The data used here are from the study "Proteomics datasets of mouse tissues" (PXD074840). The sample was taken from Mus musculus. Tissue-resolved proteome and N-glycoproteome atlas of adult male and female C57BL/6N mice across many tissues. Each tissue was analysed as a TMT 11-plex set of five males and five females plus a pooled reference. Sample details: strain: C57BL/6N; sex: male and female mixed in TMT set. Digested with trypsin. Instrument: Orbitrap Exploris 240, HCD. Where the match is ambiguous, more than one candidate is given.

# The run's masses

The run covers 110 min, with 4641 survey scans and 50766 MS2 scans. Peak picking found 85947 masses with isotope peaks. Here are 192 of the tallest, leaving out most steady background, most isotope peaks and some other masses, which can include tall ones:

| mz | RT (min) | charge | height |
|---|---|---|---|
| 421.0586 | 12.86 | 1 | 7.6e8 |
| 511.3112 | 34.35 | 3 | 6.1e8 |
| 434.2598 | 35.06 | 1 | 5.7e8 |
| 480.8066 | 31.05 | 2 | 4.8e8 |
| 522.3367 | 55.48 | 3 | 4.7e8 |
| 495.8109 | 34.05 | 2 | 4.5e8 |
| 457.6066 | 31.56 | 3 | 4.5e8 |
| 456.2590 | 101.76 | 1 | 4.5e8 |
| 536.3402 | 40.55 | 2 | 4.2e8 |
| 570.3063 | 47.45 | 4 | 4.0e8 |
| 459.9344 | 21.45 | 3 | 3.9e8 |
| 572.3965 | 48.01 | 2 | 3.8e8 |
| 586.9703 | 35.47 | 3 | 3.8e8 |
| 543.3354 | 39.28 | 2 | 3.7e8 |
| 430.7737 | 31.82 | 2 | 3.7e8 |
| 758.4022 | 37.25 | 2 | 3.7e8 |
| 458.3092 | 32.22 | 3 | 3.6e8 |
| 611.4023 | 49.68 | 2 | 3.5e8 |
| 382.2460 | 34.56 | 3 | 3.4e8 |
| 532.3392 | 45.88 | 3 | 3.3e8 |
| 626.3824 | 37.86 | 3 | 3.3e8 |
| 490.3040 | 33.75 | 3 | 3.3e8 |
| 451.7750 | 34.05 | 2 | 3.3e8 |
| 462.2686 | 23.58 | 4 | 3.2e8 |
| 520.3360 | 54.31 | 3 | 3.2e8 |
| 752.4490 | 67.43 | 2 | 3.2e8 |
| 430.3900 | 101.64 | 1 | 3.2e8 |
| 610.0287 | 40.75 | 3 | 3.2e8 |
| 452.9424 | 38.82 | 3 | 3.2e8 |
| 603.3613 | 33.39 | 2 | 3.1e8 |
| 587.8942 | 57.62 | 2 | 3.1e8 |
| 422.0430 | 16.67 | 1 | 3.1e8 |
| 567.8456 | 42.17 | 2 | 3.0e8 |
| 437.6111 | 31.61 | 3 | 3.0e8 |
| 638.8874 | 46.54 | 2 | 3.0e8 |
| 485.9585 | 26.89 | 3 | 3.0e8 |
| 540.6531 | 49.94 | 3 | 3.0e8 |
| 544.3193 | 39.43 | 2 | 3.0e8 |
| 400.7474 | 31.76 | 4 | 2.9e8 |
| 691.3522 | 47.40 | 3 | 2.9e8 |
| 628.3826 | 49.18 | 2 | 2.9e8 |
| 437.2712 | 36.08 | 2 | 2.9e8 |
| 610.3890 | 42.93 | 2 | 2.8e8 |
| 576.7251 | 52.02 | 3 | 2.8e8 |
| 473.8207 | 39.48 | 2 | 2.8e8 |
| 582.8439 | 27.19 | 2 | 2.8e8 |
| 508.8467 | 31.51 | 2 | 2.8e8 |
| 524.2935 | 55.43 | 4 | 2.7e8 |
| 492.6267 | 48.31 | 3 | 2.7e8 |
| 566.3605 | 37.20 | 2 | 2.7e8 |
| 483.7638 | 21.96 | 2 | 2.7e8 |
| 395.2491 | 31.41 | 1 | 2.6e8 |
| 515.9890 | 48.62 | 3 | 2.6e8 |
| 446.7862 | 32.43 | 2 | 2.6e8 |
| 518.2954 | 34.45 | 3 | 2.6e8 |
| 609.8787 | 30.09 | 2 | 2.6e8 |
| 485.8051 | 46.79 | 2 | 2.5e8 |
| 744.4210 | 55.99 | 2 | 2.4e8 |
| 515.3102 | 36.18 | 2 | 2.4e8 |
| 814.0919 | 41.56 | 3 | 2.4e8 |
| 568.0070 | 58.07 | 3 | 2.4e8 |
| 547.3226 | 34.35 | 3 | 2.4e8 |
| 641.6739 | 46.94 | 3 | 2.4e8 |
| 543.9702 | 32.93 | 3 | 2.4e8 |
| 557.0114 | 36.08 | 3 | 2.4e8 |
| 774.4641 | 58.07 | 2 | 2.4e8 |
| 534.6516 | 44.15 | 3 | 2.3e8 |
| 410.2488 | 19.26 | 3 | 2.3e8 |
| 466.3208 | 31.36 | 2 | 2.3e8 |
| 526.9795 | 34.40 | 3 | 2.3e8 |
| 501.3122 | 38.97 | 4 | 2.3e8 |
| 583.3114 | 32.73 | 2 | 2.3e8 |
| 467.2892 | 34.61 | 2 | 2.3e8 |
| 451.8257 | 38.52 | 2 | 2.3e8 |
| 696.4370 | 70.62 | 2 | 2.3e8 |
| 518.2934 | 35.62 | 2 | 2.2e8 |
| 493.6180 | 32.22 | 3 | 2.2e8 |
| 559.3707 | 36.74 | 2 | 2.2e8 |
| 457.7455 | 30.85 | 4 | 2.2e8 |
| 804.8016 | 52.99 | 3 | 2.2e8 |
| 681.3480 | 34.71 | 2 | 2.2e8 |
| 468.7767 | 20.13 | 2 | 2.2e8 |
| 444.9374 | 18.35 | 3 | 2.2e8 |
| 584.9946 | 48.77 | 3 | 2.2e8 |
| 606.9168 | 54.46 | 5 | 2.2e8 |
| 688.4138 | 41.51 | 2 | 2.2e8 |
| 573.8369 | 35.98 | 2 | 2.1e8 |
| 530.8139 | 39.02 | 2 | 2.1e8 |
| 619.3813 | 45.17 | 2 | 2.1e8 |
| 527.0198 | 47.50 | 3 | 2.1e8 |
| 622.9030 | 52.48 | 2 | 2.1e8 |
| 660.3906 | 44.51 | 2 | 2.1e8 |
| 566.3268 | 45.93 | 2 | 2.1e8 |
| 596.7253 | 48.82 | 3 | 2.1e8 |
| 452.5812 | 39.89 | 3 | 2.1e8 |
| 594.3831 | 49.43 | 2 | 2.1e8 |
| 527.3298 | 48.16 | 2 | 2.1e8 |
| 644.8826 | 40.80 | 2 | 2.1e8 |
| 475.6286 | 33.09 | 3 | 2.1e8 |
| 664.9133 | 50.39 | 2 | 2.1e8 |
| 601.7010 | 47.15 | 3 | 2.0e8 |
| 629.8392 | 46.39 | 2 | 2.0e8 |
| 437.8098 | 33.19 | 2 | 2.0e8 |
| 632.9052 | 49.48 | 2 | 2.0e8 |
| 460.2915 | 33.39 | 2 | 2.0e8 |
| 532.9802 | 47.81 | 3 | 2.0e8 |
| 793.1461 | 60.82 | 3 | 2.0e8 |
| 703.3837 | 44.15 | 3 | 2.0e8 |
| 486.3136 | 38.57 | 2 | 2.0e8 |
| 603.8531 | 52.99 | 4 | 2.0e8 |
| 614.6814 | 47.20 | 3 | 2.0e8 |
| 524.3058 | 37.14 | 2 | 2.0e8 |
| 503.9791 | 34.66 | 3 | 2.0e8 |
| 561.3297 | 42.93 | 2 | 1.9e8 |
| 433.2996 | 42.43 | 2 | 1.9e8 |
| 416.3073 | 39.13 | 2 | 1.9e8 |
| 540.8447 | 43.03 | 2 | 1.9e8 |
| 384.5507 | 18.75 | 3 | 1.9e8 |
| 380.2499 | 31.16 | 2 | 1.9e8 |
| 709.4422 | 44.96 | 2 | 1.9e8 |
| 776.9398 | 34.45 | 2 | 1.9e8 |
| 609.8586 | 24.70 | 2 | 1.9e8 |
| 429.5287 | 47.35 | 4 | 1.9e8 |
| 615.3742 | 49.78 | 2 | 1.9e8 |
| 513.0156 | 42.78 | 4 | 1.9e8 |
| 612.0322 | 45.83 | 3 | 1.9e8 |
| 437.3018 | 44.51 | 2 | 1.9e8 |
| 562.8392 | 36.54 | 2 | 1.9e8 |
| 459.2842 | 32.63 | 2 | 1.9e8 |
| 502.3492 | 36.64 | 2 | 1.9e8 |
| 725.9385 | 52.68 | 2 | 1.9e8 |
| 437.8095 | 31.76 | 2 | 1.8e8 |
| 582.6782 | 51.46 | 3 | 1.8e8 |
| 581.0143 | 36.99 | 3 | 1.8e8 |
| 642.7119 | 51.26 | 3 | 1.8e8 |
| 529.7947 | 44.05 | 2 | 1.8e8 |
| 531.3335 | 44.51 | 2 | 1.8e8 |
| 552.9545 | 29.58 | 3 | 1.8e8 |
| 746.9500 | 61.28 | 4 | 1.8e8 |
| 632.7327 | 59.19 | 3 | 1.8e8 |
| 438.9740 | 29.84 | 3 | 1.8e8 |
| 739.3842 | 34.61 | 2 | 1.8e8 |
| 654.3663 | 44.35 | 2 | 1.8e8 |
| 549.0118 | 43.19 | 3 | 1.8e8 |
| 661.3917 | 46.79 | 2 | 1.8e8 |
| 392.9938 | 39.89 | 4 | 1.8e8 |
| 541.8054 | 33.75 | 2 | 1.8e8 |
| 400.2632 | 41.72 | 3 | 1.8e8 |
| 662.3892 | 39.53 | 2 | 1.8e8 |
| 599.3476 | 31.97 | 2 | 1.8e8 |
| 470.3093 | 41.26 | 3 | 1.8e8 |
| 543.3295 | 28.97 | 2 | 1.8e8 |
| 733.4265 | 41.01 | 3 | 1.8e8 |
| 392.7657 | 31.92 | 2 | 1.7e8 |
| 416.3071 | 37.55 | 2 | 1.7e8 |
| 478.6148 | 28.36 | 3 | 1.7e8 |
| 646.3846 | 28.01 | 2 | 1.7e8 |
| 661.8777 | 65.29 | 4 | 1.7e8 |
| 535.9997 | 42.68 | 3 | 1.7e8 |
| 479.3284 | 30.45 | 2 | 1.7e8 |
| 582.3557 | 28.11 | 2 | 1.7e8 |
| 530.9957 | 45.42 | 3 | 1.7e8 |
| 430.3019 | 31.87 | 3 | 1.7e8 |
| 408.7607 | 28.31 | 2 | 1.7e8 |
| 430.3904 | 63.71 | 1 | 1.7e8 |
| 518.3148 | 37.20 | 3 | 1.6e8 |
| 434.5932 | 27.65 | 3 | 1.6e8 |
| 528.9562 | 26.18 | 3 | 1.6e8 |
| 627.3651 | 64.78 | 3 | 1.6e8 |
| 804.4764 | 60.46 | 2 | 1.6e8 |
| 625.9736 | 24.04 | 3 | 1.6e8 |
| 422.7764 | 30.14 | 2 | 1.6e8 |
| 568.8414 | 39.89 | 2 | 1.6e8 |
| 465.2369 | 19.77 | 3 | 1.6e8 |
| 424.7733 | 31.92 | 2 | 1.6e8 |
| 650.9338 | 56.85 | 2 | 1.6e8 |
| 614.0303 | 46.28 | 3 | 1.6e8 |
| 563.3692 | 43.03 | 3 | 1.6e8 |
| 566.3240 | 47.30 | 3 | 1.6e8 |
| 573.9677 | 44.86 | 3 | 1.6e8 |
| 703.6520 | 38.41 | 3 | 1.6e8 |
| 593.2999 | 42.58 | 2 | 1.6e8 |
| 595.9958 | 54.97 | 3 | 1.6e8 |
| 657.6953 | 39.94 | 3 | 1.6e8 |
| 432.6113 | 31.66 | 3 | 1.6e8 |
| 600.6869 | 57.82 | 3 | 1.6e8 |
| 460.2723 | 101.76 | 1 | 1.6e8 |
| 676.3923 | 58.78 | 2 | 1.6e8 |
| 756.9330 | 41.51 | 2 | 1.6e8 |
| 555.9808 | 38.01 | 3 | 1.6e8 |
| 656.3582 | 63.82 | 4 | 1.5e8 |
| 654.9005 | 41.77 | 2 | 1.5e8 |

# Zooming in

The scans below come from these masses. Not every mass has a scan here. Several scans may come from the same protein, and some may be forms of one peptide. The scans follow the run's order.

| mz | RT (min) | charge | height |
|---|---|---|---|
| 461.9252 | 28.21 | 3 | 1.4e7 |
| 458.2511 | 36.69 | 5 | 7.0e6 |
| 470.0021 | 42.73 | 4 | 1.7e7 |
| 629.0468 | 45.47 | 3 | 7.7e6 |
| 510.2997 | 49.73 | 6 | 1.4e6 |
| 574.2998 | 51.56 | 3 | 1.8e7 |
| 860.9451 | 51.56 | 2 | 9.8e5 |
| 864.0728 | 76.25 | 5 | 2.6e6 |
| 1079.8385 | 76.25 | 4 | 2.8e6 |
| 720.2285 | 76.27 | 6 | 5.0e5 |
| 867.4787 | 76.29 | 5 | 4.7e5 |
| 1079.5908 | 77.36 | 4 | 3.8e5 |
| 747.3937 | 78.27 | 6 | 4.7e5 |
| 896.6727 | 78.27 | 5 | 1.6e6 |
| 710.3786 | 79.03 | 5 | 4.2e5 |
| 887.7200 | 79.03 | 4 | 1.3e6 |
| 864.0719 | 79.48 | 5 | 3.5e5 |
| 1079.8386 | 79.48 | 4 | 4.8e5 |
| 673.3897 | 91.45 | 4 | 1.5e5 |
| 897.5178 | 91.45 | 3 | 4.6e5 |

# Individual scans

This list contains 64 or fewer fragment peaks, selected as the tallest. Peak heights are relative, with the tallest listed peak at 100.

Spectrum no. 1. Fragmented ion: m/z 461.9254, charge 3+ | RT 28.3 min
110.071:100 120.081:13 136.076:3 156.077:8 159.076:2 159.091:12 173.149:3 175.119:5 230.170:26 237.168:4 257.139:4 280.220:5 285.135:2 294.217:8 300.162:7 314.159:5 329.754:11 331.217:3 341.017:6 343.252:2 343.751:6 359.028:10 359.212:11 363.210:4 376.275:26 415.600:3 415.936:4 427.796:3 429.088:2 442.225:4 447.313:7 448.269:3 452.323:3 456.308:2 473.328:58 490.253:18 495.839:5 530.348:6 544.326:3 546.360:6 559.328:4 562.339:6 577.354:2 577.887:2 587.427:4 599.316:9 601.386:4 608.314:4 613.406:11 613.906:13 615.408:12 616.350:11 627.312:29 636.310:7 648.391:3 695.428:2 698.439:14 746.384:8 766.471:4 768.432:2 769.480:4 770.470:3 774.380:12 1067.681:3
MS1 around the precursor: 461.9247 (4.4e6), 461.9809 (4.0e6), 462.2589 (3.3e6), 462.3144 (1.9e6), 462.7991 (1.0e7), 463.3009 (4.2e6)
Possible identities: {"[TMT6plex]-EMHFHPK[TMT6plex]": "confident, 99%"}
Source protein: Pyruvate carboxylase, mitochondrial (Pc, Q05920)
Fragment assignments:
110.071 100 immonium H
120.081 13 immonium F
136.076 3 ?
156.077 8 ?
159.076 2 ?
159.091 12 ?
173.149 3 ?
175.119 5 ?
230.170 26 intact tag
237.168 4 y(2)++
257.139 4 internal HF-CO
280.220 5 ?
285.135 2 internal HF
294.217 8 ?
300.162 7 ?
314.159 5 b(3)++
329.754 11 ?
331.217 3 a(1)
341.017 6 ?
343.252 2 ?
343.751 6 ?
359.028 10 ?
359.212 11 b(1)
363.210 4 ?
376.275 26 y(1)
415.600 3 ?
415.936 4 ?
427.796 3 ?
429.088 2 ?
442.225 4 ?
447.313 7 ?
448.269 3 ?
452.323 3 ?
456.308 2 ?
473.328 58 y(2)
490.253 18 b(2)
495.839 5 ?
530.348 6 ?
544.326 3 ?
546.360 6 ?
559.328 4 ?
562.339 6 ?
577.354 2 ?
577.887 2 ?
587.427 4 ?
599.316 9 a(3)
601.386 4 ?
608.314 4 ?
613.406 11 ?
613.906 13 ?
615.408 12 ?
616.350 11 ?
627.312 29 b(3)
636.310 7 ?
648.391 3 ?
695.428 2 ?
698.439 14 ?
746.384 8 a(4)
766.471 4 ?
768.432 2 ?
769.480 4 ?
770.470 3 ?
774.380 12 b(4)
1067.681 3 ?

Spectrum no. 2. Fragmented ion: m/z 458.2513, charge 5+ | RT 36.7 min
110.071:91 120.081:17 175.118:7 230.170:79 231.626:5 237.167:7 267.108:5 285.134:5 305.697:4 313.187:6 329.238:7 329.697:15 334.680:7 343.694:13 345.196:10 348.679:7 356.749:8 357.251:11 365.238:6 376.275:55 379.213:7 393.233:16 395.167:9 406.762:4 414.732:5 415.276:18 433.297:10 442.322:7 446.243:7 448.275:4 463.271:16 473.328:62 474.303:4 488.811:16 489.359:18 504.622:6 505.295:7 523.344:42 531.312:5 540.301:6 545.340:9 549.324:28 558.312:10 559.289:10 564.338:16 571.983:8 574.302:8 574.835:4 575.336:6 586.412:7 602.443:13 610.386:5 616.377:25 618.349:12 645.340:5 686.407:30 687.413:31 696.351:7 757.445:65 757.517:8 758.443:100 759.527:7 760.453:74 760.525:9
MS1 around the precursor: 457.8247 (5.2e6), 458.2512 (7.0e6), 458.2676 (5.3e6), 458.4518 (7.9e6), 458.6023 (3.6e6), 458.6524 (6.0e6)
Against scan 1, this peptide measures about 903.47 Da heavier. The peaks in common include that scan's y(1), y(2) and y(2)++.
Possible identities: {"[TMT6plex]-DTQAMK[TMT6plex]EMHFHPK[TMT6plex]": "confident, 99%"}
Source protein: Pyruvate carboxylase, mitochondrial (Pc, Q05920)
Fragment assignments:
110.071 91 immonium H
120.081 17 immonium F
175.118 7 ?
230.170 79 intact tag
231.626 5 ?
237.167 7 y(2)++
267.108 5 ?
285.134 5 ?
305.697 4 y(3)++
313.187 6 ?
329.238 7 ?
329.697 15 ?
334.680 7 ?
343.694 13 ?
345.196 10 b(1)
348.679 7 ?
356.749 8 ?
357.251 11 ?
365.238 6 ?
376.275 55 y(1)
379.213 7 ?
393.233 16 ?
395.167 9 ?
406.762 4 ?
414.732 5 ?
415.276 18 ?
433.297 10 ?
442.322 7 ?
446.243 7 b(2)
448.275 4 ?
463.271 16 ?
473.328 62 y(2)
474.303 4 ?
488.811 16 ?
489.359 18 ?
504.622 6 y(8)+++
505.295 7 ?
523.344 42 ?
531.312 5 ?
540.301 6 ?
545.340 9 ?
549.324 28 ?
558.312 10 b(6)-H2O++
559.289 10 ?
564.338 16 ?
571.983 8 y(10)+++
574.302 8 b(3)
574.835 4 ?
575.336 6 ?
586.412 7 ?
602.443 13 ?
610.386 5 y(3)
616.377 25 ?
618.349 12 internal MK[TMT6plex]E
645.340 5 b(4)
686.407 30 ?
687.413 31 ?
696.351 7 ?
757.445 65 ?
757.517 8 ?
758.443 100 ?
759.527 7 ?
760.453 74 ?
760.525 9 ?

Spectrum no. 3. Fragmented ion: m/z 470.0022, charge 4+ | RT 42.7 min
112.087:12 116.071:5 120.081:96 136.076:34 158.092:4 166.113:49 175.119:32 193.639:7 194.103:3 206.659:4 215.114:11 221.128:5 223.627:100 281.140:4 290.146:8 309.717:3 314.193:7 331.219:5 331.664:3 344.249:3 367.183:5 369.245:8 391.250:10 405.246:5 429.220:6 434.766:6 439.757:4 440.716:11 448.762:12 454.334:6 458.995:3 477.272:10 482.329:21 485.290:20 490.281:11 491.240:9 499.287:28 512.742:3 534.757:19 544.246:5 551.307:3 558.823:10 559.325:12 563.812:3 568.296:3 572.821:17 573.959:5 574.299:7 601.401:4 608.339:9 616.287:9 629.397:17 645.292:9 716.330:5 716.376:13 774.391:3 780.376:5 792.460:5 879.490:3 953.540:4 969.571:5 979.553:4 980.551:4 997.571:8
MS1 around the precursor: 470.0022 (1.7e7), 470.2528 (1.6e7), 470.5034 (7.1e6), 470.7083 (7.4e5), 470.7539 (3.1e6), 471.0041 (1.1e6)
Possible identities: {"[TMT6plex]-RLFYSTFATDDRR": "confident, 99%"}
Source protein: Enoyl-CoA hydratase, mitochondrial (Echs1, Q8BH95)
Fragment assignments:
112.087 12 immonium R-NH3
116.071 5 ?
120.081 96 immonium F
136.076 34 immonium Y
158.092 4 y(1)-NH3
166.113 49 y(2)++
175.119 32 y(1)
193.639 7 b(1)++
194.103 3 ?
206.659 4 ?
215.114 11 y(3)-NH3++
221.128 5 ?
223.627 100 y(3)++
281.140 4 y(4)++
290.146 8 ?
309.717 3 ?
314.193 7 y(2)-NH3
331.219 5 y(2)
331.664 3 y(5)++
344.249 3 ?
367.183 5 y(6)++
369.245 8 ?
391.250 10 ?
405.246 5 b(4)++
429.220 6 y(3)-NH3
434.766 6 ?
439.757 4 b(5)-H2O++
440.716 11 y(7)++
448.762 12 b(5)++
454.334 6 ?
458.995 3 ?
477.272 10 ?
482.329 21 b(2)-NH3
485.290 20 ?
490.281 11 b(6)-H2O++
491.240 9 y(8)++
499.287 28 b(6)++
512.742 3 ?
534.757 19 y(9)++
544.246 5 y(4)-NH3
551.307 3 ?
558.823 10 ?
559.325 12 ?
563.812 3 b(7)-H2O++
568.296 3 b(12)+++
572.821 17 b(7)++
573.959 5 ?
574.299 7 ?
601.401 4 ?
608.339 9 b(8)++
616.287 9 y(10)++
629.397 17 b(3)-NH3
645.292 9 y(5)-NH3
716.330 5 y(6)-NH3
716.376 13 b(10)++
774.391 3 ?
780.376 5 ?
792.460 5 b(4)-NH3
879.490 3 b(5)-NH3
953.540 4 ?
969.571 5 a(6)
979.553 4 b(6)-H2O
980.551 4 b(6)-H2O isotope
997.571 8 b(6)

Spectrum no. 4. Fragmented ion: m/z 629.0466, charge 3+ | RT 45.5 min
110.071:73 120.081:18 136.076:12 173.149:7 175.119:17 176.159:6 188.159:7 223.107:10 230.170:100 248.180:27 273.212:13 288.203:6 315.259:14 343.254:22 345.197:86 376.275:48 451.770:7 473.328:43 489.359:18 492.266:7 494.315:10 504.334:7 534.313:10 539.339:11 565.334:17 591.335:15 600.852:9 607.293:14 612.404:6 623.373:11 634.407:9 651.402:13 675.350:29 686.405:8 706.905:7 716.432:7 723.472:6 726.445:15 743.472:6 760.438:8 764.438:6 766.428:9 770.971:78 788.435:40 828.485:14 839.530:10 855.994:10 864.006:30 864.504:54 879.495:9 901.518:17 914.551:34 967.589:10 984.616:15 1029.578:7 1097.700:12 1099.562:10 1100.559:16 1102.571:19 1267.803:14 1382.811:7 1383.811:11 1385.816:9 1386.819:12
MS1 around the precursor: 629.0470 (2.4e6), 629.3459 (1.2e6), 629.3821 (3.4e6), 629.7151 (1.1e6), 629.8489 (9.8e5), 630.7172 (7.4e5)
Possible identities: {"[TMT6plex]-N[Deamidated]SSVGLIQLNRPK[TMT6plex]": "confident, 99%"}
Source protein: Enoyl-CoA hydratase, mitochondrial (Echs1, Q8BH95)
Fragment assignments:
110.071 73 ?
120.081 18 ?
136.076 12 ?
173.149 7 ?
175.119 17 ?
176.159 6 ?
188.159 7 ?
223.107 10 ?
230.170 100 intact tag
248.180 27 ?
273.212 13 ?
288.203 6 ?
315.259 14 ?
343.254 22 ?
345.197 86 b(1)
376.275 48 y(1)
451.770 7 ?
473.328 43 y(2)
489.359 18 ?
492.266 7 ?
494.315 10 ?
504.334 7 ?
534.313 10 ?
539.339 11 ?
565.334 17 ?
591.335 15 ?
600.852 9 ?
607.293 14 ?
612.404 6 y(3)-NH3
623.373 11 parent-NH3+++
634.407 9 y(9)++
651.402 13 ?
675.350 29 b(5)
686.405 8 ?
706.905 7 b(11)++
716.432 7 ?
723.472 6 ?
726.445 15 y(4)-NH3
743.472 6 y(4)
760.438 8 a(6)
764.438 6 ?
766.428 9 ?
770.971 78 y(12)++
788.435 40 b(6)
828.485 14 ?
839.530 10 y(5)-NH3
855.994 10 ?
864.006 30 ?
864.504 54 ?
879.495 9 ?
901.518 17 b(7)
914.551 34 ?
967.589 10 y(6)-NH3
984.616 15 y(6)
1029.578 7 b(8)
1097.700 12 y(7)
1099.562 10 ?
1100.559 16 ?
1102.571 19 ?
1267.803 14 y(9)
1382.811 7 ?
1383.811 11 ?
1385.816 9 ?
1386.819 12 ?

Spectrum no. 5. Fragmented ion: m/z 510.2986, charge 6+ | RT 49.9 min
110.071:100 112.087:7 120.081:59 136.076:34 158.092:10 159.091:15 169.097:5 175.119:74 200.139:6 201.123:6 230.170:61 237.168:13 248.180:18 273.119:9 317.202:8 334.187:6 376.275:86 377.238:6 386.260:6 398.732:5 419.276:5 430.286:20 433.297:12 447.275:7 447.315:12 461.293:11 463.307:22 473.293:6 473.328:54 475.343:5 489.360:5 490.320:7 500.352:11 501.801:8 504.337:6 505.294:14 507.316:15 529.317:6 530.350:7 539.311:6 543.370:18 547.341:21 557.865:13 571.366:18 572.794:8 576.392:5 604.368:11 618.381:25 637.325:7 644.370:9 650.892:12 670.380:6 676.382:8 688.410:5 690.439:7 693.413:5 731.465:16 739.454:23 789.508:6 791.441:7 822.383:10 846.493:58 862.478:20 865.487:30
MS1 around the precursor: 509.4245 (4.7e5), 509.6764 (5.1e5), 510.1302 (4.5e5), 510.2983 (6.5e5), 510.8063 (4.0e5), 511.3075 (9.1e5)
Against scan 2, the neutral mass is about 769.53 Da heavier. Recurring here: that scan's y(1), y(2) and y(2)++.
Possible identities: {"[TMT6plex]-SILVK[TMT6plex]DTQAMK[TMT6plex]EMHFHPK[TMT6plex]": "fairly confident, 90%"}
Source protein: Pyruvate carboxylase, mitochondrial (Pc, Q05920)
Fragment assignments:
110.071 100 immonium H
112.087 7 ?
120.081 59 immonium F
136.076 34 ?
158.092 10 ?
159.091 15 ?
169.097 5 ?
175.119 74 ?
200.139 6 ?
201.123 6 ?
230.170 61 intact tag
237.168 13 y(2)++
248.180 18 ?
273.119 9 ?
317.202 8 b(1)
334.187 6 ?
376.275 86 y(1)
377.238 6 ?
386.260 6 ?
398.732 5 ?
419.276 5 ?
430.286 20 b(2)
433.297 12 ?
447.275 7 ?
447.315 12 ?
461.293 11 ?
463.307 22 ?
473.293 6 ?
473.328 54 y(2)
475.343 5 ?
489.360 5 ?
490.320 7 ?
500.352 11 b(5)++
501.801 8 ?
504.337 6 ?
505.294 14 ?
507.316 15 ?
529.317 6 ?
530.350 7 ?
539.311 6 ?
543.370 18 b(3)
547.341 21 ?
557.865 13 b(6)++
571.366 18 ?
572.794 8 ?
576.392 5 ?
604.368 11 ?
618.381 25 ?
637.325 7 ?
644.370 9 ?
650.892 12 ?
670.380 6 ?
676.382 8 ?
688.410 5 ?
690.439 7 ?
693.413 5 ?
731.465 16 ?
739.454 23 ?
789.508 6 ?
791.441 7 ?
822.383 10 ?
846.493 58 ?
862.478 20 ?
865.487 30 ?

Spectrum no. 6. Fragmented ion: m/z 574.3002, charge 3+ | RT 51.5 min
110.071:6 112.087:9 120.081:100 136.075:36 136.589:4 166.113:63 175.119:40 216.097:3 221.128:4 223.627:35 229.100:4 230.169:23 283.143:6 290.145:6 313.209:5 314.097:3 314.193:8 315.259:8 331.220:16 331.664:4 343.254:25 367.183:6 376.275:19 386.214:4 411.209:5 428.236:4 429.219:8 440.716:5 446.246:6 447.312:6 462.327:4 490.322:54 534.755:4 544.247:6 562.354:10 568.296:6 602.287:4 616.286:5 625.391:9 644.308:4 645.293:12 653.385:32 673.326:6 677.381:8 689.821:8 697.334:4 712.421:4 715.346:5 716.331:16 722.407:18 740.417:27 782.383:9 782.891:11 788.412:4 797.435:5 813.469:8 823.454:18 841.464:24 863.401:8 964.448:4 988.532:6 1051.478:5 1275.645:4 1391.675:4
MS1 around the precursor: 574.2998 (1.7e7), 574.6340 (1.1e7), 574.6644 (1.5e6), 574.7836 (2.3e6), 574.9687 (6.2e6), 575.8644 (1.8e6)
Compared with scan 3, this peptide measures about 156.10 Da lighter. Shared peaks include that scan's y(2), y(2)++, y(3)++, y(5)++, y(6)++, y(7)++, y(9)++ and y(10)++. Moved by the same mass: that scan's b(6) to 841.464 (b(5) here).
Possible identities: {"[TMT6plex]-LFYSTFATDDRR": "confident, 99%"}
Source protein: Enoyl-CoA hydratase, mitochondrial (Echs1, Q8BH95)
Fragment assignments:
110.071 6 ?
112.087 9 immonium R-NH3
120.081 100 immonium F
136.075 36 immonium Y
136.589 4 ?
166.113 63 y(2)++
175.119 40 y(1)
216.097 3 ?
221.128 4 ?
223.627 35 y(3)++
229.100 4 ?
230.169 23 intact tag
283.143 6 ?
290.145 6 ?
313.209 5 y(2)-H2O
314.097 3 ?
314.193 8 y(2)-NH3
315.259 8 a(1)
331.220 16 y(2)
331.664 4 y(5)++
343.254 25 b(1)
367.183 6 y(6)++
376.275 19 ?
386.214 4 ?
411.209 5 ?
428.236 4 y(3)-H2O
429.219 8 y(3)-NH3
440.716 5 y(7)++
446.246 6 y(3)
447.312 6 ?
462.327 4 a(2)
490.322 54 b(2)
534.755 4 y(9)++
544.247 6 y(4)-NH3
562.354 10 ?
568.296 6 parent-H2O+++
602.287 4 ?
616.286 5 y(10)++
625.391 9 a(3)
644.308 4 y(5)-H2O
645.293 12 y(5)-NH3
653.385 32 b(3)
673.326 6 ?
677.381 8 ?
689.821 8 y(11)++
697.334 4 ?
712.421 4 a(4)
715.346 5 y(6)-H2O
716.331 16 y(6)-NH3
722.407 18 b(4)-H2O
740.417 27 b(4)
782.383 9 ?
782.891 11 ?
788.412 4 ?
797.435 5 ?
813.469 8 a(5)
823.454 18 b(5)-H2O
841.464 24 b(5)
863.401 8 y(7)-NH3
964.448 4 y(8)-NH3
988.532 6 b(6)
1051.478 5 y(9)-NH3
1275.645 4 b(9)
1391.675 4 ?

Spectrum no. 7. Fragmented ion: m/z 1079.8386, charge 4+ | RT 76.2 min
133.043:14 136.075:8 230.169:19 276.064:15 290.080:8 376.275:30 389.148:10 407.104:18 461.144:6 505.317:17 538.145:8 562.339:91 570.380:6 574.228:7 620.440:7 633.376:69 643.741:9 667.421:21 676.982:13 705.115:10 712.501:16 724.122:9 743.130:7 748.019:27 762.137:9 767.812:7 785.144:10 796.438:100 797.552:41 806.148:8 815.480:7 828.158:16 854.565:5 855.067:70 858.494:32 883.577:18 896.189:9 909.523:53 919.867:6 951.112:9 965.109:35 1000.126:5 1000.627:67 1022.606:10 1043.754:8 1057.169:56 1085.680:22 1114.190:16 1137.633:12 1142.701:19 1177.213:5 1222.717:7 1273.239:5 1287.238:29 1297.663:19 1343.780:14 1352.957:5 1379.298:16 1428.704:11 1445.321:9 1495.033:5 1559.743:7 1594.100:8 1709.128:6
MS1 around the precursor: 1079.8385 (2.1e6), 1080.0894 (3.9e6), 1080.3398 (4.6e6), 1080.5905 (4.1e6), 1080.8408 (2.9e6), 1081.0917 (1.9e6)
Possible identities: {"[TMT6plex]-VK[TMT6plex]K[TMT6plex]PVIAAVN[Deamidated]GYALGGGC[Carbamidomethyl]ELAMMC[Carbamidomethyl]DIIYAGEK[TMT6plex]": "confident, 98%"}
Source protein: Enoyl-CoA hydratase, mitochondrial (Echs1, Q8BH95)
Fragment assignments:
133.043 14 immonium C(cam)
136.075 8 immonium Y
230.169 19 intact tag
276.064 15 internal C[Carbamidomethyl]D
290.080 8 internal C[Carbamidomethyl]E
376.275 30 y(1)
389.148 10 internal C[Carbamidomethyl]DI
407.104 18 internal MC[Carbamidomethyl]D
461.144 6 ?
505.317 17 y(2)
538.145 8 internal MMC[Carbamidomethyl]D
562.339 91 y(3)
570.380 6 b(10)+++
574.228 7 ?
620.440 7 b(5)++
633.376 69 y(4)
643.741 9 b(12)+++
667.421 21 b(13)+++
676.982 13 b(6)++
705.115 10 b(14)+++
712.501 16 b(7)++
724.122 9 b(15)+++
743.130 7 b(16)+++
748.019 27 b(8)++
762.137 9 b(17)+++
767.812 7 ?
785.144 10 ?
796.438 100 y(5)
797.552 41 b(9)++
806.148 8 ?
815.480 7 b(18)+++
828.158 16 ?
854.565 5 ?
855.067 70 b(10)++
858.494 32 b(19)+++
883.577 18 b(11)++
896.189 9 b(20)+++
909.523 53 y(6)
919.867 6 b(21)+++
951.112 9 ?
965.109 35 b(12)++
1000.126 5 ?
1000.627 67 b(13)++
1022.606 10 y(7)
1043.754 8 b(3)
1057.169 56 b(14)++
1085.680 22 b(15)++
1114.190 16 b(16)++
1137.633 12 y(8)
1142.701 19 b(17)++
1177.213 5 ?
1222.717 7 b(18)++
1273.239 5 ?
1287.238 29 b(19)++
1297.663 19 y(9)
1343.780 14 b(20)++
1352.957 5 b(6)
1379.298 16 b(21)++
1428.704 11 y(10)
1445.321 9 ?
1495.033 5 b(8)
1559.743 7 y(11)
1594.100 8 b(9)
1709.128 6 b(10)

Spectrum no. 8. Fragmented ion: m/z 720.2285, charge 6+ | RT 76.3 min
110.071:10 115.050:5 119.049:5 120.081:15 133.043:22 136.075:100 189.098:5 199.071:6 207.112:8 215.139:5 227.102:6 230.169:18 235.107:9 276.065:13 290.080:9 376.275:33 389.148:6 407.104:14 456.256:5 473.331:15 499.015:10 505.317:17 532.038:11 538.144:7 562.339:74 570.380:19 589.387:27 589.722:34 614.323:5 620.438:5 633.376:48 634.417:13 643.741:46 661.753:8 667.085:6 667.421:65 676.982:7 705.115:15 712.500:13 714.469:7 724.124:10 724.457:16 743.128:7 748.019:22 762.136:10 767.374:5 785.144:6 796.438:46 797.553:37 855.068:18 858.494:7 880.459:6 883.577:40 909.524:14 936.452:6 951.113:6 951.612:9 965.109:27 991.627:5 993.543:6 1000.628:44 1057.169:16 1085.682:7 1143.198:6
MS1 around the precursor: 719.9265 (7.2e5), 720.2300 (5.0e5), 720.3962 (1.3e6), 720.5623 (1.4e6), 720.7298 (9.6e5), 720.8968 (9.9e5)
The same neutral mass as scan 7, at another charge and at about the same time. The peaks in common include that scan's b(17)+++, b(19)+++, y(1), y(2), y(3), y(4), y(5) and y(6).
Possible identities: {"[TMT6plex]-VK[TMT6plex]K[TMT6plex]PVIAAVN[Deamidated]GYALGGGC[Carbamidomethyl]ELAMMC[Carbamidomethyl]DIIYAGEK[TMT6plex]": "confident, 98%"}
Source protein: Enoyl-CoA hydratase, mitochondrial (Echs1, Q8BH95)
Fragment assignments:
110.071 10 ?
115.050 5 internal GG
119.049 5 ?
120.081 15 ?
133.043 22 immonium C(cam)
136.075 100 immonium Y
189.098 5 ?
199.071 6 ?
207.112 8 internal YA-CO
215.139 5 ?
227.102 6 ?
230.169 18 intact tag
235.107 9 internal YA
276.065 13 internal C[Carbamidomethyl]D
290.080 9 internal C[Carbamidomethyl]E
376.275 33 y(1)
389.148 6 internal C[Carbamidomethyl]DI
407.104 14 internal MC[Carbamidomethyl]D
456.256 5 ?
473.331 15 ?
499.015 10 b(8)+++
505.317 17 y(2)
532.038 11 b(9)+++
538.144 7 internal MMC[Carbamidomethyl]D
562.339 74 y(3)
570.380 19 b(10)+++
589.387 27 b(11)+++
589.722 34 b(11)+++ isotope
614.323 5 ?
620.438 5 b(5)++
633.376 48 y(4)
634.417 13 ?
643.741 46 b(12)+++
661.753 8 ?
667.085 6 ?
667.421 65 b(13)+++
676.982 7 b(6)++
705.115 15 b(14)+++
712.500 13 b(7)++
714.469 7 ?
724.124 10 b(15)+++
724.457 16 b(15)+++ isotope
743.128 7 b(16)+++
748.019 22 b(8)++
762.136 10 b(17)+++
767.374 5 ?
785.144 6 ?
796.438 46 y(5)
797.553 37 b(9)++
855.068 18 b(10)++
858.494 7 b(19)+++
880.459 6 ?
883.577 40 b(11)++
909.524 14 y(6)
936.452 6 ?
951.113 6 ?
951.612 9 ?
965.109 27 b(12)++
991.627 5 b(13)-H2O++
993.543 6 ?
1000.628 44 b(13)++
1057.169 16 b(14)++
1085.682 7 b(15)++
1143.198 6 ?

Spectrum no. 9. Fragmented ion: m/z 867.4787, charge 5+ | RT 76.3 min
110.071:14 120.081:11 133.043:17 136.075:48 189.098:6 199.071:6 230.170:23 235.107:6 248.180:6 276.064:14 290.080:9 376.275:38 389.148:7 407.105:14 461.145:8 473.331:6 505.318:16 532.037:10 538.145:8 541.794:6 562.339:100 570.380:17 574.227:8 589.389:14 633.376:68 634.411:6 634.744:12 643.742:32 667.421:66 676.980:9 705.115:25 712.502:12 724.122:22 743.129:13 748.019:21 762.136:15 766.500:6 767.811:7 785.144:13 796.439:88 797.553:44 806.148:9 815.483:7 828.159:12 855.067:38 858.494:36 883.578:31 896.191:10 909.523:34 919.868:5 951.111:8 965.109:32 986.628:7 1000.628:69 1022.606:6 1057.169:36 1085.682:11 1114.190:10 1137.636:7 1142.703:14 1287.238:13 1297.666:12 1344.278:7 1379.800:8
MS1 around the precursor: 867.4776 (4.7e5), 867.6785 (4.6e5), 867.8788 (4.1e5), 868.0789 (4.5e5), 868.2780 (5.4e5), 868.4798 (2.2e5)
Possible identities: {"[TMT6plex]-VK[TMT6plex]K[TMT6plex]PVIAAVN[Deamidated]GYALGGGC[Carbamidomethyl]ELAM[Oxidation]MC[Carbamidomethyl]DIIYAGEK[TMT6plex] as its M+1 isotope": "fairly confident, 90%"}
Source protein: Enoyl-CoA hydratase, mitochondrial (Echs1, Q8BH95)
Fragment assignments:
110.071 14 ?
120.081 11 ?
133.043 17 immonium C(cam)
136.075 48 immonium Y
189.098 6 ?
199.071 6 ?
230.170 23 intact tag
235.107 6 internal YA
248.180 6 ?
276.064 14 internal C[Carbamidomethyl]D
290.080 9 internal C[Carbamidomethyl]E
376.275 38 y(1)
389.148 7 internal C[Carbamidomethyl]DI
407.105 14 internal MC[Carbamidomethyl]D
461.145 8 ?
473.331 6 ?
505.318 16 y(2)
532.037 10 b(9)+++
538.145 8 ?
541.794 6 ?
562.339 100 y(3)
570.380 17 b(10)+++
574.227 8 ?
589.389 14 b(11)+++
633.376 68 y(4)
634.411 6 ?
634.744 12 ?
643.742 32 b(12)+++
667.421 66 b(13)+++
676.980 9 b(6)++
705.115 25 b(14)+++
712.502 12 b(7)++
724.122 22 b(15)+++
743.129 13 b(16)+++
748.019 21 b(8)++
762.136 15 b(17)+++
766.500 6 ?
767.811 7 ?
785.144 13 ?
796.439 88 y(5)
797.553 44 b(9)++
806.148 9 ?
815.483 7 b(18)+++
828.159 12 ?
855.067 38 b(10)++
858.494 36 b(19)+++
883.578 31 b(11)++
896.191 10 b(20)+++
909.523 34 y(6)
919.868 5 b(21)+++
951.111 8 ?
965.109 32 b(12)++
986.628 7 ?
1000.628 69 b(13)++
1022.606 6 y(7)
1057.169 36 b(14)++
1085.682 11 b(15)++
1114.190 10 b(16)++
1137.636 7 y(8)
1142.703 14 b(17)++
1287.238 13 b(19)++
1297.666 12 y(9)
1344.278 7 ?
1379.800 8 ?

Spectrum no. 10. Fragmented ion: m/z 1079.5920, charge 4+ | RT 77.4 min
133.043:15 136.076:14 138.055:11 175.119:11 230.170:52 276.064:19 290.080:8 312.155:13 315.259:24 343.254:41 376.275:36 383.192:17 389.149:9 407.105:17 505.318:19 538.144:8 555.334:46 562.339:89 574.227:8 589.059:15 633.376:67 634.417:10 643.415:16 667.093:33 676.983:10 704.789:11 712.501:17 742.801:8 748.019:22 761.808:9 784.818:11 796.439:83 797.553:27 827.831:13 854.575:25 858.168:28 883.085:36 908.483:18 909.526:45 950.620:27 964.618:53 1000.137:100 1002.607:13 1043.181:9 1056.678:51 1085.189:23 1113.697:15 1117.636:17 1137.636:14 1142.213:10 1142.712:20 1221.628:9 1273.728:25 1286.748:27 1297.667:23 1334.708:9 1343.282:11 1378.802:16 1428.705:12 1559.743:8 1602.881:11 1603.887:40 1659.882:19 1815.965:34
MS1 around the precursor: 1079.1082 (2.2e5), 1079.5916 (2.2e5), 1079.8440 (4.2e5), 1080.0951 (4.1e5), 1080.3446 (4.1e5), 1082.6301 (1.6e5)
Relative to scan 7, this peptide measures about 0.99 Da lighter. The peaks in common include that scan's y(3), y(4), y(5), y(6), y(8), y(9), y(10) and y(11). Shifted by that mass, divided by the ion's charge: that scan's b(10)++ to 854.575, b(11)++ to 883.085, b(12)++ to 964.618, b(12)+++ to 643.415, b(13)++ to 1000.137.
Possible identities: {"[TMT6plex]-VK[TMT6plex]K[TMT6plex]PVIAAVNGYALGGGC[Carbamidomethyl]ELAMMC[Carbamidomethyl]DIIYAGEK[TMT6plex]": "confident, 99%"}
Source protein: Enoyl-CoA hydratase, mitochondrial (Echs1, Q8BH95)
Fragment assignments:
133.043 15 immonium C(cam)
136.076 14 immonium Y
138.055 11 ?
175.119 11 ?
230.170 52 intact tag
276.064 19 internal C[Carbamidomethyl]D
290.080 8 internal C[Carbamidomethyl]E
312.155 13 ?
315.259 24 ?
343.254 41 ?
376.275 36 y(1)
383.192 17 ?
389.149 9 internal C[Carbamidomethyl]DI
407.105 17 internal MC[Carbamidomethyl]D
505.318 19 y(2)
538.144 8 internal MMC[Carbamidomethyl]D
555.334 46 ?
562.339 89 y(3)
574.227 8 ?
589.059 15 b(11)+++
633.376 67 y(4)
634.417 10 ?
643.415 16 b(12)+++
667.093 33 b(13)+++
676.983 10 b(6)++
704.789 11 b(14)+++
712.501 17 b(7)++
742.801 8 b(16)+++
748.019 22 b(8)++
761.808 9 b(17)+++
784.818 11 ?
796.439 83 y(5)
797.553 27 b(9)++
827.831 13 ?
854.575 25 b(10)++
858.168 28 b(19)+++
883.085 36 b(11)++
908.483 18 ?
909.526 45 y(6)
950.620 27 ?
964.618 53 b(12)++
1000.137 100 b(13)++
1002.607 13 ?
1043.181 9 ?
1056.678 51 b(14)++
1085.189 23 b(15)++
1113.697 15 b(16)++
1117.636 17 ?
1137.636 14 y(8)
1142.213 10 b(17)++
1142.712 20 b(17)++ isotope
1221.628 9 ?
1273.728 25 ?
1286.748 27 b(19)++
1297.667 23 y(9)
1334.708 9 ?
1343.282 11 b(20)++
1378.802 16 b(21)++
1428.705 12 y(10)
1559.743 8 y(11)
1602.881 11 ?
1603.887 40 ?
1659.882 19 ?
1815.965 34 ?

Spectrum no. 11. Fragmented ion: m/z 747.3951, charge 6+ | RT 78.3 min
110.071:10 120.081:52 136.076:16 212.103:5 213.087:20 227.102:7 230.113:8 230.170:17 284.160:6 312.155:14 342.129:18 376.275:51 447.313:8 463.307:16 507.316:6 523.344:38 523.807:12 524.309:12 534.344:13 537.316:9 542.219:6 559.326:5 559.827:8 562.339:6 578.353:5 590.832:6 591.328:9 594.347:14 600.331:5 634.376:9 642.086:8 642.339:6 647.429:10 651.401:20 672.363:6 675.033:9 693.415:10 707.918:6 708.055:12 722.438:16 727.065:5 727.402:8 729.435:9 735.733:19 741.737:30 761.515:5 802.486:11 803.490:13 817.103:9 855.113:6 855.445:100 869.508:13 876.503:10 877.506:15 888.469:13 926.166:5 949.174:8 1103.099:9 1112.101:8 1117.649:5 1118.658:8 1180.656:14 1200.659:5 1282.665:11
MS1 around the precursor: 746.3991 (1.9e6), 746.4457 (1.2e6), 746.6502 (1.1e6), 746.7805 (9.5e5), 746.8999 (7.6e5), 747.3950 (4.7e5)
Possible identities: {"[TMT6plex]-ELEK[TMT6plex]DLIDRHGEEVTPEDVLSAAMYPDVFAQFK[TMT6plex]": "confident, 99%"}
Source protein: Pyruvate carboxylase, mitochondrial (Pc, Q05920)
Fragment assignments:
110.071 10 immonium H
120.081 52 immonium F
136.076 16 immonium Y
212.103 5 internal SAA-H2O
213.087 20 internal PD
227.102 7 internal PE
230.113 8 internal SAA
230.170 17 intact tag
284.160 6 ?
312.155 14 internal PDV
342.129 18 internal PED
376.275 51 y(1)
447.313 8 ?
463.307 16 ?
507.316 6 ?
523.344 38 y(2)
523.807 12 ?
524.309 12 b(9)+++
534.344 13 ?
537.316 9 b(5)++
542.219 6 ?
559.326 5 ?
559.827 8 ?
562.339 6 ?
578.353 5 ?
590.832 6 y(8)++
591.328 9 y(8)++ isotope
594.347 14 ?
600.331 5 ?
634.376 9 y(3)-NH3
642.086 8 ?
642.339 6 ?
647.429 10 ?
651.401 20 y(3)
672.363 6 y(9)++
675.033 9 b(13)+++
693.415 10 ?
707.918 6 b(8)++
708.055 12 b(14)+++
722.438 16 y(4)
727.065 5 ?
727.402 8 ?
729.435 9 ?
735.733 19 ?
741.737 30 b(15)+++
761.515 5 ?
802.486 11 ?
803.490 13 ?
817.103 9 b(17)+++
855.113 6 ?
855.445 100 b(18)+++
869.508 13 y(5)
876.503 10 ?
877.506 15 ?
888.469 13 b(19)+++
926.166 5 b(20)+++
949.174 8 ?
1103.099 9 b(15)-H2O++
1112.101 8 b(15)++
1117.649 5 ?
1118.658 8 ?
1180.656 14 y(8)
1200.659 5 ?
1282.665 11 b(18)++
Likely interfering peptide: [TMT6plex]-LISGEFIGALAMSEPNAGSDVVSMK[TMT6plex], charge 4, m/z 746.15; its peaks: y(2) = 507.316; y(3) = 594.347; y(4) = 693.415; b(5) = 729.435; b(6) = 876.503; b(9) = 1117.649

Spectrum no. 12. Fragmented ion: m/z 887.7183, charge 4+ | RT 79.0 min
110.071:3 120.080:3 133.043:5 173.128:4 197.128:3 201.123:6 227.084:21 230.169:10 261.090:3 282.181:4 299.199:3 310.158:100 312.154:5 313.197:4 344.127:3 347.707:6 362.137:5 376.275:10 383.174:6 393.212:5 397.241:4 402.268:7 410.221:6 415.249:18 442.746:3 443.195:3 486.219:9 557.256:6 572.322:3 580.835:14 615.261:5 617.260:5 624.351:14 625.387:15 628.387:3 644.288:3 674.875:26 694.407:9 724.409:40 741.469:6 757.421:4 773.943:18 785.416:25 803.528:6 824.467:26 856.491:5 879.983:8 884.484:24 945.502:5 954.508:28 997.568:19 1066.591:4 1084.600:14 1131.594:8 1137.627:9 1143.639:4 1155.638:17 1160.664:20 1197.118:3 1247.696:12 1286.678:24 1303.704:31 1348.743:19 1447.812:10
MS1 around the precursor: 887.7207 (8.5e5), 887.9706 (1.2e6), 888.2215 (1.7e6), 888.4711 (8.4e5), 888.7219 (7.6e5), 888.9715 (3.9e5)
Possible identities: {"[TMT6plex]-GQPLC[Carbamidomethyl]VLSAMK[Biotin]METVVTSPMEGTIRK[TMT6plex]": "fairly confident, 90%"}
Source protein: Pyruvate carboxylase, mitochondrial (Pc, Q05920)
Fragment assignments:
110.071 3 ?
120.080 3 ?
133.043 5 immonium C(cam)
173.128 4 internal LS-CO
197.128 3 ?
201.123 6 internal LS
227.084 21 ?
230.169 10 intact tag
261.090 3 internal ME
282.181 4 ?
299.199 3 ?
310.158 100 ?
312.154 5 ?
313.197 4 ?
344.127 3 internal MET-H2O
347.707 6 ?
362.137 5 internal MET
376.275 10 y(1)
383.174 6 ?
393.212 5 ?
397.241 4 b(2)-H2O
402.268 7 y(5)++
410.221 6 ?
415.249 18 b(2)
442.746 3 ?
443.195 3 ?
486.219 9 internal MK[Biotin]
557.256 6 internal AMK[Biotin]
572.322 3 y(8)-NH3++
580.835 14 y(8)++
615.261 5 internal K[Biotin]ME
617.260 5 internal MK[Biotin]M
624.351 14 y(9)++
625.387 15 b(4)
628.387 3 ?
644.288 3 internal SAMK[Biotin]
674.875 26 y(10)++
694.407 9 ?
724.409 40 y(11)++
741.469 6 ?
757.421 4 a(5)
773.943 18 y(12)++
785.416 25 b(5)
803.528 6 y(5)
824.467 26 y(13)++
856.491 5 a(6)
879.983 8 y(14)-H2O++
884.484 24 b(6)
945.502 5 y(15)-H2O++
954.508 28 y(15)++
997.568 19 b(7)
1066.591 4 b(8)-H2O
1084.600 14 b(8)
1131.594 8 y(16)++
1137.627 9 b(9)-H2O
1143.639 4 y(8)-NH3
1155.638 17 b(9)
1160.664 20 y(8)
1197.118 3 y(17)++
1247.696 12 y(9)
1286.678 24 b(10)
1303.704 31 ?
1348.743 19 y(10)
1447.812 10 y(11)

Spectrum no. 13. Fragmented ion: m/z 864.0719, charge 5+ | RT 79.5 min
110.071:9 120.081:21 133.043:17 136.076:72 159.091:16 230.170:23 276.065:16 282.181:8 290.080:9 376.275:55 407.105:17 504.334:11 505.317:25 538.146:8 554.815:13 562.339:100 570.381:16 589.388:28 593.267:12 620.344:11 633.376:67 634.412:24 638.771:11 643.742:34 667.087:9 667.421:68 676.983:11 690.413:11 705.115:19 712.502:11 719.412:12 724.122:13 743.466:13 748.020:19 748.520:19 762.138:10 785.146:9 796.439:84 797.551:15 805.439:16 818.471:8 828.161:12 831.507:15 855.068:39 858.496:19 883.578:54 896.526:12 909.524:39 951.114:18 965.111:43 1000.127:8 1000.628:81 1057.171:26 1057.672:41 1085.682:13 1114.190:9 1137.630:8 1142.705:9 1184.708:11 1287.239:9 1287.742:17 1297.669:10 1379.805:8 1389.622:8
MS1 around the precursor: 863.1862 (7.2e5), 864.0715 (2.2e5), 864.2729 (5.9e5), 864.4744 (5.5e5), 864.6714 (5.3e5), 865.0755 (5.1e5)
Same neutral mass as scan 7, at another charge, but 3 min later. Shared peaks include that scan's y(1), y(2), y(3), y(4), y(5), y(6), y(8) and y(9).
Possible identities: {"[TMT6plex]-VK[TMT6plex]K[TMT6plex]PVIAAVN[Deamidated]GYALGGGC[Carbamidomethyl]ELAMMC[Carbamidomethyl]DIIYAGEK[TMT6plex]": "confident, 98%"}
Source protein: Enoyl-CoA hydratase, mitochondrial (Echs1, Q8BH95)
Fragment assignments:
110.071 9 ?
120.081 21 ?
133.043 17 immonium C(cam)
136.076 72 immonium Y
159.091 16 ?
230.170 23 intact tag
276.065 16 internal C[Carbamidomethyl]D
282.181 8 ?
290.080 9 internal C[Carbamidomethyl]E
376.275 55 y(1)
407.105 17 internal MC[Carbamidomethyl]D
504.334 11 ?
505.317 25 y(2)
538.146 8 internal MMC[Carbamidomethyl]D
554.815 13 ?
562.339 100 y(3)
570.381 16 b(10)+++
589.388 28 b(11)+++
593.267 12 ?
620.344 11 ?
633.376 67 y(4)
634.412 24 ?
638.771 11 ?
643.742 34 b(12)+++
667.087 9 ?
667.421 68 b(13)+++
676.983 11 b(6)++
690.413 11 ?
705.115 19 b(14)+++
712.502 11 b(7)++
719.412 12 ?
724.122 13 b(15)+++
743.466 13 ?
748.020 19 b(8)++
748.520 19 b(8)++ isotope
762.138 10 b(17)+++
785.146 9 ?
796.439 84 y(5)
797.551 15 b(9)++
805.439 16 ?
818.471 8 ?
828.161 12 ?
831.507 15 ?
855.068 39 b(10)++
858.496 19 b(19)+++
883.578 54 b(11)++
896.526 12 ?
909.524 39 y(6)
951.114 18 ?
965.111 43 b(12)++
1000.127 8 ?
1000.628 81 b(13)++
1057.171 26 b(14)++
1057.672 41 b(14)++ isotope
1085.682 13 b(15)++
1114.190 9 b(16)++
1137.630 8 y(8)
1142.705 9 b(17)++
1184.708 11 ?
1287.239 9 b(19)++
1287.742 17 b(19)++ isotope
1297.669 10 y(9)
1379.805 8 ?
1389.622 8 ?

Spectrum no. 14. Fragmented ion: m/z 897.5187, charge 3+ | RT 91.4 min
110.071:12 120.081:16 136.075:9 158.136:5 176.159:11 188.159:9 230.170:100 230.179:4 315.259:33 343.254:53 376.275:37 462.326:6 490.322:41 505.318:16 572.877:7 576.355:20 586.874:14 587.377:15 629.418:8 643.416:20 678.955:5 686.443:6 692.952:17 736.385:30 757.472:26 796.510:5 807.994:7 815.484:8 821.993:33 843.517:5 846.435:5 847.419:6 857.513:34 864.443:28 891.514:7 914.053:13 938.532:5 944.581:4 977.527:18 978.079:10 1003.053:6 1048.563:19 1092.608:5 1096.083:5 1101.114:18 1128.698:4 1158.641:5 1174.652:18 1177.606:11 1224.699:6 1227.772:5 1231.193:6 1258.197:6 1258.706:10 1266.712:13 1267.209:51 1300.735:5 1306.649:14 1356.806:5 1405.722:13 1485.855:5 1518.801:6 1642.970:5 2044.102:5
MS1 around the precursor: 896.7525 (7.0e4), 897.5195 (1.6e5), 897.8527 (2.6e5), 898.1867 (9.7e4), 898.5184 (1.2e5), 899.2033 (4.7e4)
Possible identities: {"[TMT6plex]-IFPVEK[TMT6plex]LVEEAIQC[Carbamidomethyl]AEK[TMT6plex]": "confident, 99%"}
Source protein: Enoyl-CoA hydratase, mitochondrial (Echs1, Q8BH95)
Fragment assignments:
110.071 12 ?
120.081 16 immonium F
136.075 9 ?
158.136 5 ?
176.159 11 ?
188.159 9 ?
230.170 100 intact tag
230.179 4 ?
315.259 33 a(1)
343.254 53 b(1)
376.275 37 y(1)
462.326 6 a(2)
490.322 41 b(2)
505.318 16 y(2)
572.877 7 ?
576.355 20 y(3)
586.874 14 b(6)++
587.377 15 b(3)
629.418 8 ?
643.416 20 b(7)++
678.955 5 ?
686.443 6 b(4)
692.952 17 b(8)++
736.385 30 y(4)
757.472 26 b(9)++
796.510 5 internal PVEK[TMT6plex]L
807.994 7 ?
815.484 8 b(5)
821.993 33 b(10)++
843.517 5 ?
846.435 5 y(5)-H2O
847.419 6 y(5)-NH3
857.513 34 b(11)++
864.443 28 y(5)
891.514 7 parent-H2O+++
914.053 13 b(12)++
938.532 5 y(12)++
944.581 4 ?
977.527 18 y(6)
978.079 10 b(13)++
1003.053 6 y(13)++
1048.563 19 y(7)
1092.608 5 y(15)-NH3++
1096.083 5 ?
1101.114 18 y(15)++
1128.698 4 ?
1158.641 5 ?
1174.652 18 y(16)++
1177.606 11 y(8)
1224.699 6 ?
1227.772 5 ?
1231.193 6 ?
1258.197 6 ?
1258.706 10 ?
1266.712 13 ?
1267.209 51 ?
1300.735 5 ?
1306.649 14 y(9)
1356.806 5 ?
1405.722 13 y(10)
1485.855 5 ?
1518.801 6 y(11)
1642.970 5 b(10)
2044.102 5 ?

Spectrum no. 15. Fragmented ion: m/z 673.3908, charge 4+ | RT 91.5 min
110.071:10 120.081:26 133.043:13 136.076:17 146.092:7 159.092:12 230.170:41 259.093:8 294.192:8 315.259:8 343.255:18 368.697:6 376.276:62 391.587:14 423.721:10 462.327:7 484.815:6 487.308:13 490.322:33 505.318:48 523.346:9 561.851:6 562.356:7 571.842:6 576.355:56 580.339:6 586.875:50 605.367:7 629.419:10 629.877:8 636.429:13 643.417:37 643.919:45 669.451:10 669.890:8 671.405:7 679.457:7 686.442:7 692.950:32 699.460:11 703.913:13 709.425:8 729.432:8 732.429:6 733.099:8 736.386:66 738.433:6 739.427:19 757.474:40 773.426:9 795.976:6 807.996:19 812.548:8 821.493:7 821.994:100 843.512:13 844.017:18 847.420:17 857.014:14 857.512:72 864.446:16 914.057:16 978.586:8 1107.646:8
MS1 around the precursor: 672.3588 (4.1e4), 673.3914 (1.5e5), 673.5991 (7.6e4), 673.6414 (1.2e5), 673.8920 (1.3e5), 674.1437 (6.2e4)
Same neutral mass as scan 14, in a different charge state and at about the same time. The peaks in common include that scan's b(10)++, b(11)++, b(12)++, y(1), y(2), y(3), y(4) and y(5).
Possible identities: {"[TMT6plex]-IFPVEK[TMT6plex]LVEEAIQC[Carbamidomethyl]AEK[TMT6plex]": "confident, 99%"}
Source protein: Enoyl-CoA hydratase, mitochondrial (Echs1, Q8BH95)
Fragment assignments:
110.071 10 ?
120.081 26 immonium F
133.043 13 immonium C(cam)
136.076 17 ?
146.092 7 ?
159.092 12 ?
230.170 41 intact tag
259.093 8 internal EE
294.192 8 ?
315.259 8 a(1)
343.255 18 b(1)
368.697 6 y(4)++
376.276 62 y(1)
391.587 14 ?
423.721 10 y(5)-H2O++
462.327 7 a(2)
484.815 6 ?
487.308 13 y(2)-H2O
490.322 33 b(2)
505.318 48 y(2)
523.346 9 ?
561.851 6 ?
562.356 7 ?
571.842 6 ?
576.355 56 y(3)
580.339 6 ?
586.875 50 b(6)++
605.367 7 ?
629.419 10 ?
629.877 8 ?
636.429 13 ?
643.417 37 b(7)++
643.919 45 b(7)++ isotope
669.451 10 ?
669.890 8 ?
671.405 7 ?
679.457 7 ?
686.442 7 b(4)
692.950 32 b(8)++
699.460 11 internal VEK[TMT6plex]L
703.913 13 ?
709.425 8 ?
729.432 8 ?
732.429 6 ?
733.099 8 ?
736.386 66 y(4)
738.433 6 ?
739.427 19 ?
757.474 40 b(9)++
773.426 9 ?
795.976 6 ?
807.996 19 ?
812.548 8 ?
821.493 7 ?
821.994 100 b(10)++
843.512 13 ?
844.017 18 ?
847.420 17 y(5)-NH3
857.014 14 ?
857.512 72 b(11)++
864.446 16 y(5)
914.057 16 b(12)++
978.586 8 ?
1107.646 8 ?

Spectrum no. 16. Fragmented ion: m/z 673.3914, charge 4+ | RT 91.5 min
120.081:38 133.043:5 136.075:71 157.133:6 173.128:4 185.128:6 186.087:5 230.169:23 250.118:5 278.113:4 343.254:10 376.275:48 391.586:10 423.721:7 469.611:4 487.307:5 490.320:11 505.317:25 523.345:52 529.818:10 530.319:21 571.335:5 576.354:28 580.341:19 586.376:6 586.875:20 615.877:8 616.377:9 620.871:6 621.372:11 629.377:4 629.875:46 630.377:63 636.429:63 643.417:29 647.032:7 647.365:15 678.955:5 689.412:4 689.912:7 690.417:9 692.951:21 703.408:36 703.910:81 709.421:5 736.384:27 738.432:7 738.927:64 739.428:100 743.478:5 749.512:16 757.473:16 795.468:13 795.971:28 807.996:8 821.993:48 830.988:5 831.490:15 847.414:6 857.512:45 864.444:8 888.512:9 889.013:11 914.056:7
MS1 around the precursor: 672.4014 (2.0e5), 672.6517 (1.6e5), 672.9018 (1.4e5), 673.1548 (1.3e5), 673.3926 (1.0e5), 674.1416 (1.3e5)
Same neutral mass as scan 14, in a different charge state and at about the same time. Shared peaks include scan 14's b(10)++, b(11)++, b(12)++, y(1), y(2), y(3), y(4) and y(5).
Possible identities: {"[TMT6plex]-IFPVEK[TMT6plex]LVEEAIQC[Carbamidomethyl]AEK[TMT6plex]": "confident, 99%"}
Source protein: Enoyl-CoA hydratase, mitochondrial (Echs1, Q8BH95)
Fragment assignments:
120.081 38 immonium F
133.043 5 immonium C(cam)
136.075 71 ?
157.133 6 ?
173.128 4 ?
185.128 6 ?
186.087 5 ?
230.169 23 intact tag
250.118 5 ?
278.113 4 ?
343.254 10 b(1)
376.275 48 y(1)
391.586 10 ?
423.721 7 y(5)-H2O++
469.611 4 ?
487.307 5 y(2)-H2O
490.320 11 b(2)
505.317 25 y(2)
523.345 52 ?
529.818 10 ?
530.319 21 ?
571.335 5 ?
576.354 28 y(3)
580.341 19 ?
586.376 6 internal VEK[TMT6plex]
586.875 20 b(6)++
615.877 8 ?
616.377 9 ?
620.871 6 ?
621.372 11 ?
629.377 4 ?
629.875 46 ?
630.377 63 ?
636.429 63 ?
643.417 29 b(7)++
647.032 7 ?
647.365 15 ?
678.955 5 ?
689.412 4 ?
689.912 7 ?
690.417 9 ?
692.951 21 b(8)++
703.408 36 ?
703.910 81 ?
709.421 5 ?
736.384 27 y(4)
738.432 7 ?
738.927 64 ?
739.428 100 ?
743.478 5 ?
749.512 16 ?
757.473 16 b(9)++
795.468 13 ?
795.971 28 ?
807.996 8 ?
821.993 48 b(10)++
830.988 5 ?
831.490 15 ?
847.414 6 y(5)-NH3
857.512 45 b(11)++
864.444 8 y(5)
888.512 9 ?
889.013 11 ?
914.056 7 b(12)++

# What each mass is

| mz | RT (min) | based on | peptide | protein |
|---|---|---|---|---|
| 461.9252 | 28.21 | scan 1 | [TMT6plex]-EMHFHPK[TMT6plex] | Pc |
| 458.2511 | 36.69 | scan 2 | [TMT6plex]-DTQAMK[TMT6plex]EMHFHPK[TMT6plex] | Pc |
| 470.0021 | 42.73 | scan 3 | [TMT6plex]-RLFYSTFATDDRR | Echs1 |
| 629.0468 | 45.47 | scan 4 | [TMT6plex]-N[Deamidated]SSVGLIQLNRPK[TMT6plex] | Echs1 |
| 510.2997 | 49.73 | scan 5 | [TMT6plex]-SILVK[TMT6plex]DTQAMK[TMT6plex]EMHFHPK[TMT6plex] | Pc |
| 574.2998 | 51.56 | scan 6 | [TMT6plex]-LFYSTFATDDRR | Echs1 |
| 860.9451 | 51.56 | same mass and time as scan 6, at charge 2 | [TMT6plex]-LFYSTFATDDRR | Echs1 |
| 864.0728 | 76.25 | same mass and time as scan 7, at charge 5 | [TMT6plex]-VK[TMT6plex]K[TMT6plex]PVIAAVN[Deamidated]GYALGGGC[Carbamidomethyl]ELAMMC[Carbamidomethyl]DIIYAGEK[TMT6plex] | Echs1 |
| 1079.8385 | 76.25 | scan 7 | [TMT6plex]-VK[TMT6plex]K[TMT6plex]PVIAAVN[Deamidated]GYALGGGC[Carbamidomethyl]ELAMMC[Carbamidomethyl]DIIYAGEK[TMT6plex] | Echs1 |
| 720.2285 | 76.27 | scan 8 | [TMT6plex]-VK[TMT6plex]K[TMT6plex]PVIAAVN[Deamidated]GYALGGGC[Carbamidomethyl]ELAMMC[Carbamidomethyl]DIIYAGEK[TMT6plex] | Echs1 |
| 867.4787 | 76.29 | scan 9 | [TMT6plex]-VK[TMT6plex]K[TMT6plex]PVIAAVN[Deamidated]GYALGGGC[Carbamidomethyl]ELAM[Oxidation]MC[Carbamidomethyl]DIIYAGEK[TMT6plex] as its M+1 isotope | Echs1 |
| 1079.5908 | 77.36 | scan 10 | [TMT6plex]-VK[TMT6plex]K[TMT6plex]PVIAAVNGYALGGGC[Carbamidomethyl]ELAMMC[Carbamidomethyl]DIIYAGEK[TMT6plex] | Echs1 |
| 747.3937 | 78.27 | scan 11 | [TMT6plex]-ELEK[TMT6plex]DLIDRHGEEVTPEDVLSAAMYPDVFAQFK[TMT6plex] | Pc |
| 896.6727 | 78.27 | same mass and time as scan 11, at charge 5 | [TMT6plex]-ELEK[TMT6plex]DLIDRHGEEVTPEDVLSAAMYPDVFAQFK[TMT6plex] | Pc |
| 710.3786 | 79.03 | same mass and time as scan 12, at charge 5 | [TMT6plex]-GQPLC[Carbamidomethyl]VLSAMK[Biotin]METVVTSPMEGTIRK[TMT6plex] | Pc |
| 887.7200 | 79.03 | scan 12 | [TMT6plex]-GQPLC[Carbamidomethyl]VLSAMK[Biotin]METVVTSPMEGTIRK[TMT6plex] | Pc |
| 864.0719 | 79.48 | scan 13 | [TMT6plex]-VK[TMT6plex]K[TMT6plex]PVIAAVN[Deamidated]GYALGGGC[Carbamidomethyl]ELAMMC[Carbamidomethyl]DIIYAGEK[TMT6plex] | Echs1 |
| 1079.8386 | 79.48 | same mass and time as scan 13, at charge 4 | [TMT6plex]-VK[TMT6plex]K[TMT6plex]PVIAAVN[Deamidated]GYALGGGC[Carbamidomethyl]ELAMMC[Carbamidomethyl]DIIYAGEK[TMT6plex] | Echs1 |
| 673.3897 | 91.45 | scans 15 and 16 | [TMT6plex]-IFPVEK[TMT6plex]LVEEAIQC[Carbamidomethyl]AEK[TMT6plex] | Echs1 |
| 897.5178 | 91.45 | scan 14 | [TMT6plex]-IFPVEK[TMT6plex]LVEEAIQC[Carbamidomethyl]AEK[TMT6plex] | Echs1 |

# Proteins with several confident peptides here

- Scans 1, 2, 5, 11 and 12: 5 peptides of Pyruvate carboxylase, mitochondrial (Pc, Q05920). These scans cover residues 989-1021, 1086-1103 and 1134-1159 of its 1178 residues.
- Scans 3, 4, 6, 7, 8, 9, 10, 13, 14, 15 and 16: 5 peptides of Enoyl-CoA hydratase, mitochondrial (Echs1, Q8BH95). These scans cover residues 44-56, 126-157, 212-228 and 261-273 of its 290 residues.